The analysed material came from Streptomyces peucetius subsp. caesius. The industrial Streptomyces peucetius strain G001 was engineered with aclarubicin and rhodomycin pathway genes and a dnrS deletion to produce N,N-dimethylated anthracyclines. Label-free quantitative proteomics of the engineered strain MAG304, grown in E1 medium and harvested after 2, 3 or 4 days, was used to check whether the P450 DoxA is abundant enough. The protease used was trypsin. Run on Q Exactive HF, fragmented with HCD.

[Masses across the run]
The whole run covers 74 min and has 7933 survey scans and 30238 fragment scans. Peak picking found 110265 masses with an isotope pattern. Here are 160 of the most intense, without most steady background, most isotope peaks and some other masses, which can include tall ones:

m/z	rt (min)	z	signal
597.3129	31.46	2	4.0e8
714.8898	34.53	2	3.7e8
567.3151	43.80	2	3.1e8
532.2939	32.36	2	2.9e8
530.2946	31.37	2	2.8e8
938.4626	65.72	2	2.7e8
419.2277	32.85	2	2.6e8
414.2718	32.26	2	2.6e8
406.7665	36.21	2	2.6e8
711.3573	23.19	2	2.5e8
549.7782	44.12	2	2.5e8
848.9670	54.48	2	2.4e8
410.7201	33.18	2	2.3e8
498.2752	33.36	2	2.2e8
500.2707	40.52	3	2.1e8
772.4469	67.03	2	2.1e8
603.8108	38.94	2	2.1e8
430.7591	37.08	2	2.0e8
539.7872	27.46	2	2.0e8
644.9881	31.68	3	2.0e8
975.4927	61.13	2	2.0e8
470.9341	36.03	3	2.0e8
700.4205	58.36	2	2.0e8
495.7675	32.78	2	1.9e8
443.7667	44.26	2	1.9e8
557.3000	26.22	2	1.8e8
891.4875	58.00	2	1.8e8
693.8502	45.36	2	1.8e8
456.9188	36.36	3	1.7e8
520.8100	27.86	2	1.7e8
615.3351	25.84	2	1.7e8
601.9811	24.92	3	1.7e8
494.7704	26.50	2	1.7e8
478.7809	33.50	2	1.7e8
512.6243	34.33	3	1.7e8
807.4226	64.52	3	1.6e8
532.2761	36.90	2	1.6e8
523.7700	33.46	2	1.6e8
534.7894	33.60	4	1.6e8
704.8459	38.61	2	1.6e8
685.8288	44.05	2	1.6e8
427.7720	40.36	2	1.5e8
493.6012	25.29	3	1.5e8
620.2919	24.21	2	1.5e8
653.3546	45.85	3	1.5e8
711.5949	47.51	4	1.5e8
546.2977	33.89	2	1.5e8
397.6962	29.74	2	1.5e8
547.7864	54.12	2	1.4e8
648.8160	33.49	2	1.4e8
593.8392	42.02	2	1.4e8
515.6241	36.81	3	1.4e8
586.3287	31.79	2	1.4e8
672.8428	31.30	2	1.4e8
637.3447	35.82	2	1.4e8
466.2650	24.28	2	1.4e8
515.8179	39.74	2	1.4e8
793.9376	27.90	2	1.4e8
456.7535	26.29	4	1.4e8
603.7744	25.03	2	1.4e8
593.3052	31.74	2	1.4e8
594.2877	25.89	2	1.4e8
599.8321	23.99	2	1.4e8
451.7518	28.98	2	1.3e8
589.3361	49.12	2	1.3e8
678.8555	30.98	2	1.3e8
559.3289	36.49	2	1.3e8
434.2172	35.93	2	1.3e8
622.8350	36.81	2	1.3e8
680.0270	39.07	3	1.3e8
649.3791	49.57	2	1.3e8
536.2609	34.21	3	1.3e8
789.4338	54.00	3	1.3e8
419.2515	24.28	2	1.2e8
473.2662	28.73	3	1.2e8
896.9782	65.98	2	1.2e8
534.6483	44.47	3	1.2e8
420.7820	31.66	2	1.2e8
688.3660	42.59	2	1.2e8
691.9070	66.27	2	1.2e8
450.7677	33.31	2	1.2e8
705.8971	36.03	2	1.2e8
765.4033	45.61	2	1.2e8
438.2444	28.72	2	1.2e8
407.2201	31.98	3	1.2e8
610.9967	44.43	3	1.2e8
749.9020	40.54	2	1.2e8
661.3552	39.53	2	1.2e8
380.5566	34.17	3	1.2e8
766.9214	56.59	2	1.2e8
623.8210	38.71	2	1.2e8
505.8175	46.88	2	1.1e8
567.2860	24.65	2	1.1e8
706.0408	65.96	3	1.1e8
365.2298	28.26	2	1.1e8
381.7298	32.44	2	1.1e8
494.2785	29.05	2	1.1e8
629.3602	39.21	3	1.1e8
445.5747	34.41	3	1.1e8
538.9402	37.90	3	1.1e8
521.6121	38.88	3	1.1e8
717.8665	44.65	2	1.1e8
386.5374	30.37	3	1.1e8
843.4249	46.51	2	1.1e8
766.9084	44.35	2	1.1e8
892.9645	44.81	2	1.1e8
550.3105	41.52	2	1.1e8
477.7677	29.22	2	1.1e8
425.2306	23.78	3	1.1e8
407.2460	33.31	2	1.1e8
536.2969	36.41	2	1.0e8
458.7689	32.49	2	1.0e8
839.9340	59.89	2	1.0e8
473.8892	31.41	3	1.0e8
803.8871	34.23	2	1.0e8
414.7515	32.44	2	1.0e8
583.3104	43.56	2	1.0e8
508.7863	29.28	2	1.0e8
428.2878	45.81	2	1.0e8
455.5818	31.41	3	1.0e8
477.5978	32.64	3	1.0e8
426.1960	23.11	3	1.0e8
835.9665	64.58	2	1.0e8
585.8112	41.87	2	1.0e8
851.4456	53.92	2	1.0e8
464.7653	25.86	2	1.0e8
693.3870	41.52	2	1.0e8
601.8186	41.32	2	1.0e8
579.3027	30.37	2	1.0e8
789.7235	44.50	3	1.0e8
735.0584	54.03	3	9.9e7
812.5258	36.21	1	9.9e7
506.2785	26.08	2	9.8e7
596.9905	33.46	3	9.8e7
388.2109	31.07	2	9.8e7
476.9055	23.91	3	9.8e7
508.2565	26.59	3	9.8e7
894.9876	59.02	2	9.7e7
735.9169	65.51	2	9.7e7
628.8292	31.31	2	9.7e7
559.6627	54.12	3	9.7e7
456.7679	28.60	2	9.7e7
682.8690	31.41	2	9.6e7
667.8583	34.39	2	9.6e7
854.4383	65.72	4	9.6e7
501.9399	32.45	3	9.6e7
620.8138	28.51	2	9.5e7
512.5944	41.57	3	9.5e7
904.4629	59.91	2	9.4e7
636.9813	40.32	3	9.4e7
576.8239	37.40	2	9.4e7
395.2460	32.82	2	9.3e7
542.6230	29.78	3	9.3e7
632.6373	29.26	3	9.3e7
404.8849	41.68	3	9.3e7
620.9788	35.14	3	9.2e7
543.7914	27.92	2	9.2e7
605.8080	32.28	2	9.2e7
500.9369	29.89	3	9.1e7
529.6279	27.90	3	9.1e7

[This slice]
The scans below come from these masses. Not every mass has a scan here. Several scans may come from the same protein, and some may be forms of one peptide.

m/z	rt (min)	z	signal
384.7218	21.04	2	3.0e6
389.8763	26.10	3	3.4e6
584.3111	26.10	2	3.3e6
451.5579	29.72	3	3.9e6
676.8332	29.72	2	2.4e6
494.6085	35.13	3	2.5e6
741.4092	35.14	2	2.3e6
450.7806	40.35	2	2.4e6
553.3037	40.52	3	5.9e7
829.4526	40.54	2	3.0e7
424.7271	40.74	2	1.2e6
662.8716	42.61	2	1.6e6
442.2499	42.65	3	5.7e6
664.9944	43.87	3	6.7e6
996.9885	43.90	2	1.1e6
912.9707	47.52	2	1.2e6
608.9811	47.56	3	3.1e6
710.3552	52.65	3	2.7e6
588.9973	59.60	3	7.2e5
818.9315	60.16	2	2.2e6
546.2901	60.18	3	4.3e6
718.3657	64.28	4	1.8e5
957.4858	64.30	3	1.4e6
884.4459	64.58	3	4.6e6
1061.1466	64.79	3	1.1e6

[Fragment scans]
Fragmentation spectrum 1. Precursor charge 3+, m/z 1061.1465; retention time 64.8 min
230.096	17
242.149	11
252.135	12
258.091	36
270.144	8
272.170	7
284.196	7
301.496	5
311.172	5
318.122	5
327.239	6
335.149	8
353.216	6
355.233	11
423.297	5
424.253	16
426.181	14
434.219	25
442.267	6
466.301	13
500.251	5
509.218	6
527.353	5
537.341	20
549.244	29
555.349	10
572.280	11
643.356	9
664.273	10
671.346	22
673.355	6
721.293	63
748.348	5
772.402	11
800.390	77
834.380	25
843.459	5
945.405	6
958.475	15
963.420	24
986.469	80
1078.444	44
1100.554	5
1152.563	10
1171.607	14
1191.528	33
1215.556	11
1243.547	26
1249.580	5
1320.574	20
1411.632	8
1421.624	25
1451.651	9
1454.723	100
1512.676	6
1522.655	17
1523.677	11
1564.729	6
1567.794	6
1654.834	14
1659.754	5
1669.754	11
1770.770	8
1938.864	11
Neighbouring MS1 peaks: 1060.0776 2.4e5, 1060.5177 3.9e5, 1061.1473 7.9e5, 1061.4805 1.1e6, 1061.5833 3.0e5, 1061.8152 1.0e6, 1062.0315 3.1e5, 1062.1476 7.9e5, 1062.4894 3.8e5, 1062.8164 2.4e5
Best candidate: NRETAVEWPC(+57.02)PATFTTEIDELGDDVC(+57.02)R (0.99)
Annotated peaks:
230.096  internal PC(+57.02)-CO
252.135  internal PAT-H2O
258.091  internal PC(+57.02)
270.144  internal PAT
318.122  y2-NH3
335.149  y2
426.181  internal PC(+57.02)PA
434.219  y3
549.244  y4
572.280  b5
643.356  a6
664.273  y5
671.346  b6
721.293  y6
800.390  b7
834.380  y7
945.405  y8-H2O
958.475  a8
963.420  y8
986.469  b8
1078.444  y9
1191.528  y10
1215.556  a10
1243.547  b10
1320.574  y11
1411.632  b12
1421.624  y12
1512.676  b13
1522.655  y13
1659.754  b14
1669.754  y14
1770.770  y15
1938.864  y17

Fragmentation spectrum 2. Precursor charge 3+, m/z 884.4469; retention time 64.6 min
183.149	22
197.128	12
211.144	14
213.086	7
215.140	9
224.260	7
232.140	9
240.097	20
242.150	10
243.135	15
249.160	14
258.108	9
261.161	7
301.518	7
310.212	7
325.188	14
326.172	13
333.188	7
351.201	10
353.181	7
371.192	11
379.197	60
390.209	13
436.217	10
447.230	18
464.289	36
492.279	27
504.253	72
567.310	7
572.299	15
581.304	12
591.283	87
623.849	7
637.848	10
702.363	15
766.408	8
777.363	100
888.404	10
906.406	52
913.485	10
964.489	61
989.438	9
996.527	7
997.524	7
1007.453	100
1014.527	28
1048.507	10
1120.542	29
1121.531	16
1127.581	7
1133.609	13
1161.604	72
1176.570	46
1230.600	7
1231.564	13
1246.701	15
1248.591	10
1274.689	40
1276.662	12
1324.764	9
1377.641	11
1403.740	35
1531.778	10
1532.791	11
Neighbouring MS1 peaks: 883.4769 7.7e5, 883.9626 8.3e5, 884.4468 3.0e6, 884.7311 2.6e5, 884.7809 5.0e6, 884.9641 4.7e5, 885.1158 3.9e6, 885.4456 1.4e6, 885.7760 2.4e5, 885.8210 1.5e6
Best candidate: no reliable match

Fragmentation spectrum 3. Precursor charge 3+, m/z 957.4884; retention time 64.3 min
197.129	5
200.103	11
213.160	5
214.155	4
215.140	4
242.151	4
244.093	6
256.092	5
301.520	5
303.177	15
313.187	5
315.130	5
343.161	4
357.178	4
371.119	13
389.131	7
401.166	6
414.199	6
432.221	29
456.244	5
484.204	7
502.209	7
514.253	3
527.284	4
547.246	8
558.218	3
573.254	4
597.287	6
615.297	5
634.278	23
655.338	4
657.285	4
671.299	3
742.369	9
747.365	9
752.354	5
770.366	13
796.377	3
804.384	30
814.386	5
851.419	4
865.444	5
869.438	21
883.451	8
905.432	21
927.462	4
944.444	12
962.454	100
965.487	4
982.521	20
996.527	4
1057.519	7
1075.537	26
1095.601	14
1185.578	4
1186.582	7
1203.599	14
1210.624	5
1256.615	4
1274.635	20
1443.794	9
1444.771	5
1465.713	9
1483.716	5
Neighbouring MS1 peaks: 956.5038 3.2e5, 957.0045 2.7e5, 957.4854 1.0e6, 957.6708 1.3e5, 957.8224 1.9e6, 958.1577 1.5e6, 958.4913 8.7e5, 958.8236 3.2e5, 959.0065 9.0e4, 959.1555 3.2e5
Best candidate: VLGGEAQDVLIDGDTIAQIGTGLSDEGAR (0.99)
Annotated peaks:
197.129  internal TI-H2O
200.103  internal AQ
213.160  b2
214.155  internal QI-CO
215.140  internal TI
242.151  internal QI
244.093  internal QD
303.177  y3
313.187  internal IAQ
315.130  internal AQD
343.161  internal QDV
357.178  internal LGGE
389.131  internal DGDT
401.166  internal IDGD
414.199  internal AQDV
432.221  y4
456.244  b5
527.284  b6
547.246  y5
634.278  y6
655.338  b7
742.369  a8
747.365  y7
752.354  b8-H2O
770.366  b8
804.384  y8
851.419  b9-H2O
869.438  b9
905.432  y9
944.444  y10-H2O
962.454  y10
965.487  b10-NH3
982.521  b10
1057.519  y11-H2O
1075.537  y11
1095.601  b11
1185.578  y12-H2O
1186.582  y12-NH3
1203.599  y12
1210.624  b12
1256.615  y13-H2O
1274.635  y13
1465.713  b15-H2O
1483.716  b15

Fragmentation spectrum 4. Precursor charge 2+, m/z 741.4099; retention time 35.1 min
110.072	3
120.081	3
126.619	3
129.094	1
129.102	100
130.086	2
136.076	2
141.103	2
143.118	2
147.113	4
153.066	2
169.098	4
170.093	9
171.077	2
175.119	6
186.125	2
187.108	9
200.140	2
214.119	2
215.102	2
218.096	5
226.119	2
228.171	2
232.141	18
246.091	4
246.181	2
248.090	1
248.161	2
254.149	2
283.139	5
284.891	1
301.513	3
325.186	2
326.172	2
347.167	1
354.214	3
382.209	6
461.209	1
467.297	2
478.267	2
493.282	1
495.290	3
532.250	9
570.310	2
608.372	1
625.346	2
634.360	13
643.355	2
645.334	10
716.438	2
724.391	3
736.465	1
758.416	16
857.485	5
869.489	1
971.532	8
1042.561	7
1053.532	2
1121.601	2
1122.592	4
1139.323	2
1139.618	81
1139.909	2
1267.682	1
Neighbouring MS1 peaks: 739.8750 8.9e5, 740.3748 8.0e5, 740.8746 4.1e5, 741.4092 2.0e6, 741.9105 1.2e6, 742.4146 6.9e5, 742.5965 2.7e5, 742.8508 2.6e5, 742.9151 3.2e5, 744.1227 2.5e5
Best candidate: DVKPANVLIANDGR (0.99)
Annotated peaks:
141.103  internal PA-CO
169.098  internal PA
175.119  y1
186.125  internal NV-CO
187.108  a2
214.119  internal NV
215.102  b2
228.171  internal VK
232.141  y2
283.139  internal PAN
325.186  b3-H2O
326.172  b3-NH3
347.167  y3
382.209  internal PANV
461.209  y4
493.282  b5-H2O
495.290  internal PANVL
532.250  y5
570.310  y11 2+
608.372  internal PANVLI
625.346  y12-H2O 2+
634.360  y12 2+
645.334  y6
724.391  b7
758.416  y7
857.485  y8
971.532  y9
1042.561  y10
1121.601  y11-H2O
1122.592  y11-NH3
1139.618  y11

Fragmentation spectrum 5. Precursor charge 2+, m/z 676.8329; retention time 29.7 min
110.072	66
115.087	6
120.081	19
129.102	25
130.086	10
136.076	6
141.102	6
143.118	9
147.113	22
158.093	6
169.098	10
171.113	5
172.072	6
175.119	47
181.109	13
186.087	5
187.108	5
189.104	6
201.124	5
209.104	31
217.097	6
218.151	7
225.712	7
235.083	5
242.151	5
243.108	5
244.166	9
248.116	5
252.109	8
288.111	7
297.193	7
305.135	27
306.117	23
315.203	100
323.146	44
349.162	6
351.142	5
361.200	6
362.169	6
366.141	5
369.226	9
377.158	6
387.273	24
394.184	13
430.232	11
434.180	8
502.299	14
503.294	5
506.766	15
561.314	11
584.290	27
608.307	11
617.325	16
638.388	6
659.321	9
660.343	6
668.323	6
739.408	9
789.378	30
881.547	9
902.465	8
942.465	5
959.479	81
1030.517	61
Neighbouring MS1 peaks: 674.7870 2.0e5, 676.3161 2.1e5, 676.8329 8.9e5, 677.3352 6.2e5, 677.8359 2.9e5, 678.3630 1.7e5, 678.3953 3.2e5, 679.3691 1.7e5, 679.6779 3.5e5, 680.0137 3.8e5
Best candidate: ANHAGLGDDDVLR (0.99)
Annotated peaks:
110.072  immonium H
143.118  internal GL-CO
158.093  a2
171.113  internal GL
175.119  y1
181.109  internal HA-CO
186.087  b2
209.104  internal HA
242.151  internal AGL
252.109  internal NH
305.135  b3-H2O
306.117  b3-NH3
323.146  b3
377.158  b4-NH3
387.273  y3
394.184  b4
434.180  b5-NH3
502.299  y4
584.290  y11 2+
617.325  y5
668.323  prec-NH3 2+
789.378  y7
902.465  y8
959.479  y9
1030.517  y10

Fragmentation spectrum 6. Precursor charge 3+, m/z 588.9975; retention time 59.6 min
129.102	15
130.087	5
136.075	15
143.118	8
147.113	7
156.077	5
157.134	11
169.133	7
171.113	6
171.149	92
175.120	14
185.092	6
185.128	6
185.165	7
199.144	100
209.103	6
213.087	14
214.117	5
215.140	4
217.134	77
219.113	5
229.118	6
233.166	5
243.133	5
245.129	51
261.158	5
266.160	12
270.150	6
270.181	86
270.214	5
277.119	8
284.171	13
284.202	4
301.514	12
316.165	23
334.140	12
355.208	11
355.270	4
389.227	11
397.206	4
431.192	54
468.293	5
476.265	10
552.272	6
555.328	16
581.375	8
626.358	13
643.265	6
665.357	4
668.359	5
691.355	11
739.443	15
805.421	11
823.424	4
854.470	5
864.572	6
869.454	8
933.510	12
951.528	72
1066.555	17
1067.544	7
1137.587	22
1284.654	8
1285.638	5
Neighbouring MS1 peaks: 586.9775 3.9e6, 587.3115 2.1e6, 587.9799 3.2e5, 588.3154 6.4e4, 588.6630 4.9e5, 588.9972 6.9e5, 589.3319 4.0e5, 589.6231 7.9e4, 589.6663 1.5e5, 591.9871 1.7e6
Best candidate: VVALPFADPDLASLAHK selected as M+1 (0.99)
Source protein: DUF6049 family protein (OGH68_18560, A0ABY6I8H9)
Annotated peaks:
129.102  y1-H2O
130.087  y1-NH3
143.118  internal VA-CO
147.113  y1
157.134  internal AL-CO
171.113  internal VA
171.149  a2
185.092  internal DP-CO
185.128  internal AL
199.144  b2
209.103  internal AH
213.087  internal DP
217.134  internal PF-CO
219.113  internal FA
229.118  internal DL
245.129  internal PF
266.160  y2-H2O
270.181  b3
284.171  y2
316.165  internal PFA
334.140  internal FAD
355.208  y3
397.206  internal PDLA
431.192  internal PFAD
468.293  y4
476.265  y9 2+
555.328  y5
626.358  y6
691.355  y13 2+
739.443  y7
854.470  y8
933.510  y9-H2O
951.528  y9
1066.555  y10
1137.587  y11
1284.654  y12

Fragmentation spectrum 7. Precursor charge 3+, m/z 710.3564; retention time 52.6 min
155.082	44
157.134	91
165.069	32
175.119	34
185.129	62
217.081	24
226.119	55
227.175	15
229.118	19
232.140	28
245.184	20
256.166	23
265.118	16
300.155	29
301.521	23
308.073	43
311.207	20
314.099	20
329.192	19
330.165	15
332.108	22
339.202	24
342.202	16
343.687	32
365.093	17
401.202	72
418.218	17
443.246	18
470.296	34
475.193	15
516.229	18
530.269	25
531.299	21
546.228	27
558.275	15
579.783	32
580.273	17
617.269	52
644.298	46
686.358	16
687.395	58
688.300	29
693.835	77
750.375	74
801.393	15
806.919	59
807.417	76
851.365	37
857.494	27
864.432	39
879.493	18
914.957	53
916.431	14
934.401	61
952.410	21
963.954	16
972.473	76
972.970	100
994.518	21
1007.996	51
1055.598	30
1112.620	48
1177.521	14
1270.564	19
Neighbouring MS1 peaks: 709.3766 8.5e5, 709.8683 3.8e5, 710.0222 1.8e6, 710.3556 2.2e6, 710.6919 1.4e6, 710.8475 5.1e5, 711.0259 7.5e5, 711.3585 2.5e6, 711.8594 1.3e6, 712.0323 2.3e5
Best candidate: LADTDLLVEIEDDRSGGPGR selected as M+1 (0.99)
Source protein: Urease subunit alpha (ureC, A0ABY6I3H3)
Annotated peaks:
155.082  internal GP
157.134  a2
175.119  y1
185.129  b2
217.081  internal DT
227.175  internal LL
229.118  internal DL
232.140  y2
300.155  b3
314.099  internal DTD-H2O
329.192  y3
330.165  internal TDL
332.108  internal DTD
342.202  internal DLL
343.687  y7 2+
401.202  b4
443.246  internal TDLL
516.229  b5
530.269  y6
579.783  y11 2+
644.298  y12 2+
693.835  y13 2+
750.375  y14 2+
801.393  y8
806.919  y15 2+
807.417  y15 2+ isotope
864.432  y16 2+
914.957  y17 2+
916.431  y9
963.954  y18-NH3 2+
972.473  y18 2+
972.970  y18 2+ isotope
1007.996  y19 2+
1270.564  y12-NH3

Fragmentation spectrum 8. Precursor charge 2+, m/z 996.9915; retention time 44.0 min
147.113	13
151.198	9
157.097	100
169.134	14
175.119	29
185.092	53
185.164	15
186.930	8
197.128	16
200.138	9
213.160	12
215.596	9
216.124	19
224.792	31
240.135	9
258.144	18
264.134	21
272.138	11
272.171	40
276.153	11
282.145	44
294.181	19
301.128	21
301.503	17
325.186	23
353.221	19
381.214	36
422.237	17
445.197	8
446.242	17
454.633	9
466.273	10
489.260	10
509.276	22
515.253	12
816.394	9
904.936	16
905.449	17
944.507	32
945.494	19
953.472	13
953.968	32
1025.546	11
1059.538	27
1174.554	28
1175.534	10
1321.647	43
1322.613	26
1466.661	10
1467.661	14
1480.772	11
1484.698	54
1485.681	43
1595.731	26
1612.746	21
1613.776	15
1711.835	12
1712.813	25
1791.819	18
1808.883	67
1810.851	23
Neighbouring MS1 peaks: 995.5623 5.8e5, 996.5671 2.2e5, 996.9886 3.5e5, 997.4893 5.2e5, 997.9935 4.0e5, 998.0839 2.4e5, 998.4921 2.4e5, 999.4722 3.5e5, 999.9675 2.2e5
Best candidate: SPPVQYFDDVARENVEK (0.99)
Annotated peaks:
147.113  y1
157.097  a2
169.134  internal PV-CO
185.092  b2
197.128  internal PV
258.144  y2-H2O
264.134  b3-H2O
276.153  y2
282.145  b3
294.181  internal PPV
325.186  internal PVQ
353.221  a4
381.214  b4
422.237  internal PPVQ
489.260  y4
509.276  b5
904.936  y15 2+
944.507  y8
953.472  y16 2+
1059.538  y9
1174.554  y10
1321.647  y11
1467.661  y12-NH3
1484.698  y12
1595.731  y13-NH3
1612.746  y13
1711.835  y14
1791.819  y15-NH3
1808.883  y15

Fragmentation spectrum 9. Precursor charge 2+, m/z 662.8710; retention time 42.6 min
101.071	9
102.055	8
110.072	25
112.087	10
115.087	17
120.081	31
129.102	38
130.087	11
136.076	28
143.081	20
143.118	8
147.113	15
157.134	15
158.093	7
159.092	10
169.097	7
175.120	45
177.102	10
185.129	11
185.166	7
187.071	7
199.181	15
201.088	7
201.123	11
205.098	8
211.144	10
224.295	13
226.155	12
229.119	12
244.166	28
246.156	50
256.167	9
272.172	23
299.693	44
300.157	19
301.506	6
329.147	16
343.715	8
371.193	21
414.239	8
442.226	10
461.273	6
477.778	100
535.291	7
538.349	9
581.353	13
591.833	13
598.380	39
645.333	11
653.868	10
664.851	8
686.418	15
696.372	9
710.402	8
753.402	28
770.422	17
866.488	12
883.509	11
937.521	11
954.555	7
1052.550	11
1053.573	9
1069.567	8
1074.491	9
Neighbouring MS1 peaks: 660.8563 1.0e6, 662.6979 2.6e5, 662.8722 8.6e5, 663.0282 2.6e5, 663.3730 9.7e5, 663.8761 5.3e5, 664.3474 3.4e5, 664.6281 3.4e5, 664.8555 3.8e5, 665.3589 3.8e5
Best candidate: AALDALGDLGRPR (0.99)
Source protein: Bifunctional protein PyrR (pyrR, A0ABY6I273)
Annotated peaks:
112.087  immonium R-NH3
115.087  a2
143.081  b2
157.134  internal AL-CO
158.093  y1-NH3
175.120  y1
185.129  internal AL
187.071  internal DA
201.123  internal LD-CO
229.119  internal LD
256.167  b3
272.172  y2
300.157  internal ALD
371.193  b4
442.226  b5
477.778  y9 2+
535.291  y10 2+
581.353  y5-NH3
591.833  y11 2+
598.380  y5
653.868  prec-H2O 2+
696.372  y6-NH3
753.402  y7-NH3
770.422  y7
866.488  y8-NH3
883.509  y8
937.521  y9-NH3
954.555  y9
1052.550  y10-NH3
1053.573  b11
1069.567  y10

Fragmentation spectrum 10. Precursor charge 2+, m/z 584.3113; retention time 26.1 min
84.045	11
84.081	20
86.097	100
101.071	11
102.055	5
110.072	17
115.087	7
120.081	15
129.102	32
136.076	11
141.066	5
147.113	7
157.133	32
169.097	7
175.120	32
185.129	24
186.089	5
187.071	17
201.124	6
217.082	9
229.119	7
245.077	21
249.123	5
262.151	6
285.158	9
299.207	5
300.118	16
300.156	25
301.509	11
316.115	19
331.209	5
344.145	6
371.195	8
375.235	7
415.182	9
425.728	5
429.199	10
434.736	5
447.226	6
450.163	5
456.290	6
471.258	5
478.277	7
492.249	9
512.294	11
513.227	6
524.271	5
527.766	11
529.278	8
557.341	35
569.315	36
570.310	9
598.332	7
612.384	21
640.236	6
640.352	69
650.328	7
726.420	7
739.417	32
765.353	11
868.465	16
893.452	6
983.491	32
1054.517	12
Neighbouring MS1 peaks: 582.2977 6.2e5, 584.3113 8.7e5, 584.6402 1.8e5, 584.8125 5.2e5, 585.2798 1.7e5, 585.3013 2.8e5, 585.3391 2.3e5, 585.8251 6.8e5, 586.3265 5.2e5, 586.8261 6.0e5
Best candidate: IADEVAGHLSR (0.99)
Annotated peaks:
84.045  immonium E-H2O
86.097  immonium L/I
102.055  immonium E
110.072  immonium H
157.133  a2
175.120  y1
185.129  b2
187.071  internal AD
201.124  internal LS
217.082  internal DE-CO
229.119  internal EV
245.077  internal DE
262.151  y2
285.158  y5 2+
300.156  b3
316.115  internal ADE
344.145  internal DEV
375.235  y3
415.182  internal ADEV
425.728  y8-H2O 2+
429.199  b4
434.736  y8 2+
492.249  y9 2+
512.294  y4
527.766  y10 2+
569.315  y5
640.352  y6
739.417  y7
868.465  y8
983.491  y9

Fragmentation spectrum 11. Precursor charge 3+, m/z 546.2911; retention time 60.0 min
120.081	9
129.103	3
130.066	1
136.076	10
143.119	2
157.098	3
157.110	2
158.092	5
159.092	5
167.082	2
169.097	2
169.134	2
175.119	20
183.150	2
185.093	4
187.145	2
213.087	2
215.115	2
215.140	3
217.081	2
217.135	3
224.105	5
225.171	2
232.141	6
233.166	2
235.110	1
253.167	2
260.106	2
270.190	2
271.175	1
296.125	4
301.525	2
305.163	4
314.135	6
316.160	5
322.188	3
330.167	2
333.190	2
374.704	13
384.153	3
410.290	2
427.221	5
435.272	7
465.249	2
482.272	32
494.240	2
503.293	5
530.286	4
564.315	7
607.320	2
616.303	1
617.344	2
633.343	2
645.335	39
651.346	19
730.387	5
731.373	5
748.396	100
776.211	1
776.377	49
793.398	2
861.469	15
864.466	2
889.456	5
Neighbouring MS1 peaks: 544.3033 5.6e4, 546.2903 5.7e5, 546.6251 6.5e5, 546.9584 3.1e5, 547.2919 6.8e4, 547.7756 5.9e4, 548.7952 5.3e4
Best candidate: RLPDYMIPSELFR (0.99)
Annotated peaks:
120.081  immonium F
136.076  immonium Y
157.098  internal PS-CO
157.110  y1-H2O
158.092  y1-NH3
167.082  internal PS-H2O
175.119  y1
185.093  internal PS
213.087  internal PD
217.081  internal SE
253.167  b2-NH3
270.190  b2
296.125  internal PSE-H2O
305.163  y2-NH3
314.135  internal PSE
322.188  y2
330.167  internal SEL
374.704  y6 2+
427.221  internal IPSE
435.272  y3
465.249  b4-NH3
482.272  b4
564.315  y4
617.344  a5
645.335  b5
651.346  y5
730.387  y6-H2O
731.373  y6-NH3
748.396  y6
776.377  b6
861.469  a7
889.456  b7

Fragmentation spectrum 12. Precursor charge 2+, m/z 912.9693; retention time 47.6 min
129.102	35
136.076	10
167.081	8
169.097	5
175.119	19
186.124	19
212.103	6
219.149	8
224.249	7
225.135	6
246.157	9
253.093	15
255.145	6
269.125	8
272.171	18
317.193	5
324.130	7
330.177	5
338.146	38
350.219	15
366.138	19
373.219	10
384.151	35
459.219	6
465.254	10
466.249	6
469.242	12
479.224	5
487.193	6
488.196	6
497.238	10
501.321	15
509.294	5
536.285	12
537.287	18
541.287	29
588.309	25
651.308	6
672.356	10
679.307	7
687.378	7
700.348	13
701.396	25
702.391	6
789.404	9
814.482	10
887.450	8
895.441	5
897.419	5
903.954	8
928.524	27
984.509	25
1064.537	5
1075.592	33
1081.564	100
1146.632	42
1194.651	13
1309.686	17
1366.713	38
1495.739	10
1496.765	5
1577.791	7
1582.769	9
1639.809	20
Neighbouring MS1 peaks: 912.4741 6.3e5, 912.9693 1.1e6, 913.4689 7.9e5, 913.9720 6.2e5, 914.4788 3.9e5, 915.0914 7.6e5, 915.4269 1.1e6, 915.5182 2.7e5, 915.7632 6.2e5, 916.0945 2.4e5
Best candidate: VFPGGGDLPPAEADAIAAR selected as M+1 (0.99)
Annotated peaks:
175.119  y1
212.103  internal PGG
219.149  a2
246.157  y2
269.125  internal PGGG
317.193  y3
384.151  internal PGGGD
497.238  internal PGGGDL
501.321  y5
541.287  y11 2+
687.378  y7
789.404  y17 2+
887.450  y9
903.954  prec-NH3 2+
984.509  y10
1064.537  y11-NH3
1081.564  y11
1194.651  y12
1309.686  y13
1366.713  y14
1577.791  y17

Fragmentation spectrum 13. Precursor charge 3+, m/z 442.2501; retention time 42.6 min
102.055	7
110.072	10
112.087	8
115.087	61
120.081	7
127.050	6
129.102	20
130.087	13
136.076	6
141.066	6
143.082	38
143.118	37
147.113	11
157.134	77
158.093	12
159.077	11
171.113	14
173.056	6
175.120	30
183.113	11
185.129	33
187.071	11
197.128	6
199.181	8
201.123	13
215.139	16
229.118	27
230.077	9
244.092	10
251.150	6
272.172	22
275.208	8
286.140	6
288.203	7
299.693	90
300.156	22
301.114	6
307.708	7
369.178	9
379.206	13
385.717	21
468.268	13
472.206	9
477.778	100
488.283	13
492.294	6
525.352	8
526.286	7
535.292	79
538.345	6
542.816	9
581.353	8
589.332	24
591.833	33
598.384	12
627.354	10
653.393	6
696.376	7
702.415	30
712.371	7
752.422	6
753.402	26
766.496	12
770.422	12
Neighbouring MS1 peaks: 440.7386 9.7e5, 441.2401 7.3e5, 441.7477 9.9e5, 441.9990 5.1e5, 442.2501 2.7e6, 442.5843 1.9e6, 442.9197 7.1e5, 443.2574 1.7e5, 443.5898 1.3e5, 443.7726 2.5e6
The same neutral mass as scan 9, in a different charge state and at about the same time. Shared peaks include that scan's b2, y1, y2, y5, y7, y9 2+, y10 2+ and y11 2+.
Best candidate: AALDALGDLGRPR (0.99)
Source protein: Bifunctional protein PyrR (pyrR, A0ABY6I273)
Annotated peaks:
112.087  immonium R-NH3
115.087  a2
143.082  b2
143.118  internal LG-CO
157.134  internal AL-CO
158.093  y1-NH3
159.077  internal DA-CO
171.113  internal LG
173.056  internal GD
175.120  y1
185.129  internal AL
187.071  internal DA
201.123  internal LD-CO
229.118  internal LD
272.172  y2
286.140  internal LGD
299.693  y5 2+
300.156  internal ALD
385.717  y7 2+
468.268  y4-NH3
477.778  y9 2+
526.286  y10-H2O 2+
535.292  y10 2+
581.353  y5-NH3
591.833  y11 2+
598.384  y5
627.354  y12 2+
696.376  y6-NH3
752.422  y7-H2O
753.402  y7-NH3
770.422  y7

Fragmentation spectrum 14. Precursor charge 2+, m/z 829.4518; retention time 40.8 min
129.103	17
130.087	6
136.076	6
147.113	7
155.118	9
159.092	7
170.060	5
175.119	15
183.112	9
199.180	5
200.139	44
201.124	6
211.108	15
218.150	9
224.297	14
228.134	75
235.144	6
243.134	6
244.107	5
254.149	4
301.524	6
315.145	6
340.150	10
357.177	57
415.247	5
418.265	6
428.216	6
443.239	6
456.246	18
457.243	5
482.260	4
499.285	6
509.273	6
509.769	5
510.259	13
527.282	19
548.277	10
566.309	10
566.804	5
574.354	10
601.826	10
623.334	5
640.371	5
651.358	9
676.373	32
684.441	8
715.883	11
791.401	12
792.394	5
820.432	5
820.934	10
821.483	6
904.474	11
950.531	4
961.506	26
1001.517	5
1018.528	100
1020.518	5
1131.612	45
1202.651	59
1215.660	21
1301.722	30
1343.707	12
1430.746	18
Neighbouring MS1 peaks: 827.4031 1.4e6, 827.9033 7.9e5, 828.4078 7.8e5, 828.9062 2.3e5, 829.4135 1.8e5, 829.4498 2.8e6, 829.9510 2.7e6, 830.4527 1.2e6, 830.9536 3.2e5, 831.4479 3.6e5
Best candidate: NLEVALGGLDKGSQTR (0.99)
Annotated peaks:
175.119  y1
200.139  a2
211.108  b2-NH3
228.134  b2
243.134  internal LE
340.150  b3-NH3
357.177  b3
456.246  b4
499.285  a5
509.273  b5-H2O
509.769  y10 2+
510.259  b5-NH3
527.282  b5
548.277  y5
566.309  y11 2+
601.826  y12 2+
623.334  b6-NH3
640.371  b6
651.358  y13 2+
676.373  y6
715.883  y14 2+
791.401  y7
820.934  prec-NH3 2+
961.506  y9
1018.528  y10
1131.612  y11
1202.651  y12
1301.722  y13
Probably co-isolated: KWGAPTITNDGVSIAK (2+), giving y1 147.113, y2 218.150, y4 418.265, b4 443.239, y6 574.354, y9 904.474, y12 1215.660

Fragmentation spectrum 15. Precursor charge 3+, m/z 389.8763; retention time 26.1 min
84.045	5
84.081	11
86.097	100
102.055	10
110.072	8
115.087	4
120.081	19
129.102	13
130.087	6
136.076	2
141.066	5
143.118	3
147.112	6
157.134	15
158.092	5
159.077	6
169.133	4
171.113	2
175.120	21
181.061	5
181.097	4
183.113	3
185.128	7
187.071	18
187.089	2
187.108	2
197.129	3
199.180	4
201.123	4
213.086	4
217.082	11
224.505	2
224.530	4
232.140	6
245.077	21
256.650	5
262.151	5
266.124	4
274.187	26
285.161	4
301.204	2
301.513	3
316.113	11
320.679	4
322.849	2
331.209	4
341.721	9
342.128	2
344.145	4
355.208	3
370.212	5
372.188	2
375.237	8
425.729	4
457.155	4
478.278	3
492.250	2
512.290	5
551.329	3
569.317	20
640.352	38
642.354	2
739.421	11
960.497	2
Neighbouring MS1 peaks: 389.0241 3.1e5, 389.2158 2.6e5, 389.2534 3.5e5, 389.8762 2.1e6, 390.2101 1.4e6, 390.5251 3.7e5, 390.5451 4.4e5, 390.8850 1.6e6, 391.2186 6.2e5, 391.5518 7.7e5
Same neutral mass as scan 10, at another charge and at about the same time. Recurring here: that scan's y2, y3, y4, y5, y5 2+, y6, y7 and y9 2+.
Best candidate: IADEVAGHLSR (0.99)
Annotated peaks:
84.045  immonium E-H2O
86.097  immonium L/I
102.055  immonium E
110.072  immonium H
143.118  internal VA-CO
157.134  a2
158.092  y1-NH3
159.077  internal AD-CO
171.113  internal VA
175.120  y1
183.113  internal LS-H2O
185.128  b2
187.071  internal AD
201.123  internal LS
217.082  internal DE-CO
245.077  internal DE
256.650  y4 2+
262.151  y2
266.124  internal AGH
285.161  y5 2+
316.113  internal ADE
320.679  y6 2+
344.145  internal DEV
370.212  y7 2+
375.237  y3
425.729  y8-H2O 2+
492.250  y9 2+
512.290  y4
569.317  y5
640.352  y6
739.421  y7

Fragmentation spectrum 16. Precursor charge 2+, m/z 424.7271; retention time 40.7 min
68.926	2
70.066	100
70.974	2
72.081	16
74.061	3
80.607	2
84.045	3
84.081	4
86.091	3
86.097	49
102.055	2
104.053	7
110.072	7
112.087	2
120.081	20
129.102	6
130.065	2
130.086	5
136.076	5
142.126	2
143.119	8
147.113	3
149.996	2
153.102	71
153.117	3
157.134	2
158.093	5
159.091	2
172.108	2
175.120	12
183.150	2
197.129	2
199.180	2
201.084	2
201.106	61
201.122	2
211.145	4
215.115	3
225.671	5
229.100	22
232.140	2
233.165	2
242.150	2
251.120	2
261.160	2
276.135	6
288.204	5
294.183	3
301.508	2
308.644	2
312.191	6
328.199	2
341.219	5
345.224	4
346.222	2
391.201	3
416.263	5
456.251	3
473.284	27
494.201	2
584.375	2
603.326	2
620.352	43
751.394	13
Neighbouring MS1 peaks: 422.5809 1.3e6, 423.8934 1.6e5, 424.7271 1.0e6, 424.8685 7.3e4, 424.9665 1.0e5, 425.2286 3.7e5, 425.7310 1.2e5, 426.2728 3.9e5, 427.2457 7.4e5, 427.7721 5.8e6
Best candidate: PMFGALGR (0.98)
Source protein: Urease subunit alpha (ureC, A0ABY6I3H3)
Annotated peaks:
70.066  immonium P
86.097  immonium L/I
104.053  immonium M
112.087  immonium R-NH3
120.081  immonium F
158.093  y1-NH3
175.120  y1
201.106  a2
215.115  y2-NH3
229.100  b2
232.140  y2
242.150  internal GAL
276.135  internal FGA
328.199  y3-NH3
345.224  y3
416.263  y4
456.251  y5-NH3
473.284  y5
603.326  y6-NH3
620.352  y6
751.394  y7

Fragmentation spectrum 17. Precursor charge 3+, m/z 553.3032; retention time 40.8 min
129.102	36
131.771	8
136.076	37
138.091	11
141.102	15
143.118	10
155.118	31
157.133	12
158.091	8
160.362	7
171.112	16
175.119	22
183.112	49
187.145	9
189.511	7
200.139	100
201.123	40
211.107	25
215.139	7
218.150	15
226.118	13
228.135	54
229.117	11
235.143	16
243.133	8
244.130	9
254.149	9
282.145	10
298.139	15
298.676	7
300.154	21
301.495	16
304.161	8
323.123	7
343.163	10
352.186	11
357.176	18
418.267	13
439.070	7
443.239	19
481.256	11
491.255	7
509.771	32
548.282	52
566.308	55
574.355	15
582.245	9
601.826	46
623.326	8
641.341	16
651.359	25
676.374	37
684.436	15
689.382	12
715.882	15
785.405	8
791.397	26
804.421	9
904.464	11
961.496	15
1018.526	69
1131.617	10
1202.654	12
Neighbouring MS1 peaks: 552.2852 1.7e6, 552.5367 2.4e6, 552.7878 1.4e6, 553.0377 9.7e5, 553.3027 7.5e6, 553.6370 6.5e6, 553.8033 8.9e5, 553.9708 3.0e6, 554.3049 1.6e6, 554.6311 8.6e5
Same neutral mass as scan 14, at another charge and at about the same time. Shared peaks include scan 14's y10, y10 2+, y11, y11 2+, y12, y12 2+, y13 2+ and y14 2+.
Best candidate: NLEVALGGLDKGSQTR (0.99)
Annotated peaks:
143.118  internal VA-CO
158.091  y1-NH3
171.112  internal VA
175.119  y1
200.139  a2
201.123  internal EV-CO
211.107  b2-NH3
215.139  internal LE-CO
228.135  b2
229.117  internal EV
243.133  internal LE
244.130  internal DK
282.145  internal EVA-H2O
300.154  internal EVA
343.163  internal GGLD
357.176  b3
481.256  y9 2+
491.255  y4
509.771  y10 2+
548.282  y5
566.308  y11 2+
601.826  y12 2+
651.359  y13 2+
676.374  y6
715.882  y14 2+
791.397  y7
961.496  y9
1018.526  y10
1131.617  y11
1202.654  y12
Probably co-isolated: KWGAPTITNDGVSIAK (3+), giving y2 218.150, y4 418.267, b4 443.239, y6 574.355, b6 641.341, y7 689.382

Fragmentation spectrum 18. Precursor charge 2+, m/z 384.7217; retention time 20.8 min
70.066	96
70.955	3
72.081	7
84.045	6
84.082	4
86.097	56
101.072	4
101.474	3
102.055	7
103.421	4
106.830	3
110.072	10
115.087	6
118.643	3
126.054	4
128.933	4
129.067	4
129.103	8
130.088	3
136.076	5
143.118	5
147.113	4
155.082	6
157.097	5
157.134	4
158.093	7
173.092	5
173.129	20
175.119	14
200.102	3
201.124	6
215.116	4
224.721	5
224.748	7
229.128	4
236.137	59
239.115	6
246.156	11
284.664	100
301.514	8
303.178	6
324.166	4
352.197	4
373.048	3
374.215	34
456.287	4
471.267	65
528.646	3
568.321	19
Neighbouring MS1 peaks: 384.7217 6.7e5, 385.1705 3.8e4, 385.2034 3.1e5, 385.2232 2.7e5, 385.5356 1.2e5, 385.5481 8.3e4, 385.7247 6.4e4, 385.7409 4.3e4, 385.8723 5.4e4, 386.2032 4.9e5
Best candidate: LSPPAAGR (0.75); alternatively something else (0.25)
Annotated peaks:
70.066  immonium P
86.097  immonium L/I
101.072  internal AG-CO
129.067  internal AG
158.093  y1-NH3
173.129  a2
175.119  y1
200.102  internal AAG
201.124  b2
215.116  y2-NH3
236.137  y5 2+
284.664  y6 2+
303.178  y3
374.215  y4
471.267  y5
568.321  y6

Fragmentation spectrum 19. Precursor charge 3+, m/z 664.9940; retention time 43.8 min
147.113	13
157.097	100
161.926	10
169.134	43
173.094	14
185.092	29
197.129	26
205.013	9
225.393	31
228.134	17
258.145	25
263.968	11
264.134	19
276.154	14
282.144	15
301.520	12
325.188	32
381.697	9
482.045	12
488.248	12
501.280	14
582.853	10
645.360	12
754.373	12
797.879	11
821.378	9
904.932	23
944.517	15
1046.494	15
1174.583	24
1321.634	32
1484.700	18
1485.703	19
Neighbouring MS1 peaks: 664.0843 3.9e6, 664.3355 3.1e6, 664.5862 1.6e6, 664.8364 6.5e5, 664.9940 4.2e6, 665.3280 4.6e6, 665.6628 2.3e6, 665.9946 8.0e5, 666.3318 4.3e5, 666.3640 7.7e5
Same neutral mass as scan 8, at another charge and at about the same time. Shared peaks include that scan's b2, b3, y1, y2, y8, y11, y12 and y15 2+.
Best candidate: SPPVQYFDDVARENVEK (0.99)
Annotated peaks:
147.113  y1
157.097  a2
169.134  internal PV-CO
185.092  b2
197.129  internal PV
228.134  internal VQ
258.145  y2-H2O
264.134  b3-H2O
276.154  y2
282.144  b3
325.188  internal PVQ
488.248  internal PVQY
797.879  y13-H2O 2+
904.932  y15 2+
944.517  y8
1174.583  y10
1321.634  y11
1484.700  y12
1485.703  y12 isotope

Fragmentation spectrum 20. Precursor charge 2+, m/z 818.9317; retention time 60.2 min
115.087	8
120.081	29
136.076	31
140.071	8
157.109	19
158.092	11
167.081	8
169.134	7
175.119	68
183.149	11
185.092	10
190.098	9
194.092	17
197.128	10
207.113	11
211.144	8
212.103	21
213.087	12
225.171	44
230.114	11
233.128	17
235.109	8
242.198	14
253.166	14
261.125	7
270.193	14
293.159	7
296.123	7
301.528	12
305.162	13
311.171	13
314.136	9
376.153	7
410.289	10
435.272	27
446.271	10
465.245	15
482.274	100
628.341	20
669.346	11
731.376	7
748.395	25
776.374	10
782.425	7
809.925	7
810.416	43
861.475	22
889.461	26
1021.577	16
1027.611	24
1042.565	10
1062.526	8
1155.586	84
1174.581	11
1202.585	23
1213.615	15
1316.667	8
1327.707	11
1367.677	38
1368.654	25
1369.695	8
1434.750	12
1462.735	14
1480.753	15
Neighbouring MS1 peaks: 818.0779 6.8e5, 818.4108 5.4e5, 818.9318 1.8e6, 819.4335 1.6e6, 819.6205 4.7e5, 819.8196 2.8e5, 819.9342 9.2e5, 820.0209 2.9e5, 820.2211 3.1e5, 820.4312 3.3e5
Same neutral mass as scan 11, at another charge and at about the same time. Recurring here: scan 11's b2, b4, b6, b7, y1, y3 and y6.
Best candidate: RLPDYMIPSELFR (0.99)
Annotated peaks:
120.081  immonium F
136.076  immonium Y
157.109  y1-H2O
158.092  y1-NH3
167.081  internal PS-H2O
175.119  y1
183.149  internal LP-CO
185.092  internal PS
211.144  internal LP
213.087  internal PD
242.198  a2
253.166  b2-NH3
270.193  b2
296.123  internal PSE-H2O
305.162  y2-NH3
314.136  internal PSE
376.153  internal PDY
435.272  y3
465.245  b4-NH3
482.274  b4
731.376  y6-NH3
748.395  y6
776.374  b6
809.925  prec-H2O 2+
810.416  prec-NH3 2+
861.475  y7
889.461  b7
1155.586  y9
1202.585  b10
1367.677  y11
1434.750  a12
1462.735  b12
1480.753  y12

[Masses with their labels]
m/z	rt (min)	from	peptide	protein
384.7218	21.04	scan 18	LSPPAAGR (uncertain)	-
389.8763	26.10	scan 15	IADEVAGHLSR	-
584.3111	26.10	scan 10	IADEVAGHLSR	-
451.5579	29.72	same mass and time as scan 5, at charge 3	ANHAGLGDDDVLR	-
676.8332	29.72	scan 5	ANHAGLGDDDVLR	-
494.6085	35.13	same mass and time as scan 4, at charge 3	DVKPANVLIANDGR	-
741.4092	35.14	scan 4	DVKPANVLIANDGR	-
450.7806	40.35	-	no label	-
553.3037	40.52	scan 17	NLEVALGGLDKGSQTR	-
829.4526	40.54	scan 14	NLEVALGGLDKGSQTR	-
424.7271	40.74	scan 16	PMFGALGR	ureC
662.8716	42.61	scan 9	AALDALGDLGRPR	pyrR
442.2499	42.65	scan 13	AALDALGDLGRPR	pyrR
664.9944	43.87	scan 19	SPPVQYFDDVARENVEK	-
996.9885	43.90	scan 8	SPPVQYFDDVARENVEK	-
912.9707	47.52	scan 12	VFPGGGDLPPAEADAIAAR selected as M+1	-
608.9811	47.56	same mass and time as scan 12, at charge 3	VFPGGGDLPPAEADAIAAR selected as M+1	-
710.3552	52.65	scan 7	LADTDLLVEIEDDRSGGPGR selected as M+1	ureC
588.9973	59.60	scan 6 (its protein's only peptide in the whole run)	VVALPFADPDLASLAHK selected as M+1	DUF6049 family protein (A0ABY6I8H9) (rests on one peptide)
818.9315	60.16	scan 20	RLPDYMIPSELFR	-
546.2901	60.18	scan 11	RLPDYMIPSELFR	-
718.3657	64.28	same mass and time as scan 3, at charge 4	VLGGEAQDVLIDGDTIAQIGTGLSDEGAR	-
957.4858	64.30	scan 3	VLGGEAQDVLIDGDTIAQIGTGLSDEGAR	-
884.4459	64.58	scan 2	no label	-
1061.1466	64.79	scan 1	NRETAVEWPC(+57.02)PATFTTEIDELGDDVC(+57.02)R	-

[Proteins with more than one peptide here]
- Scans 7 and 16: 2 peptides of Urease subunit alpha (ureC, A0ABY6I3H3). These scans cover residues 23-42 and 481-488 of its 573 residues.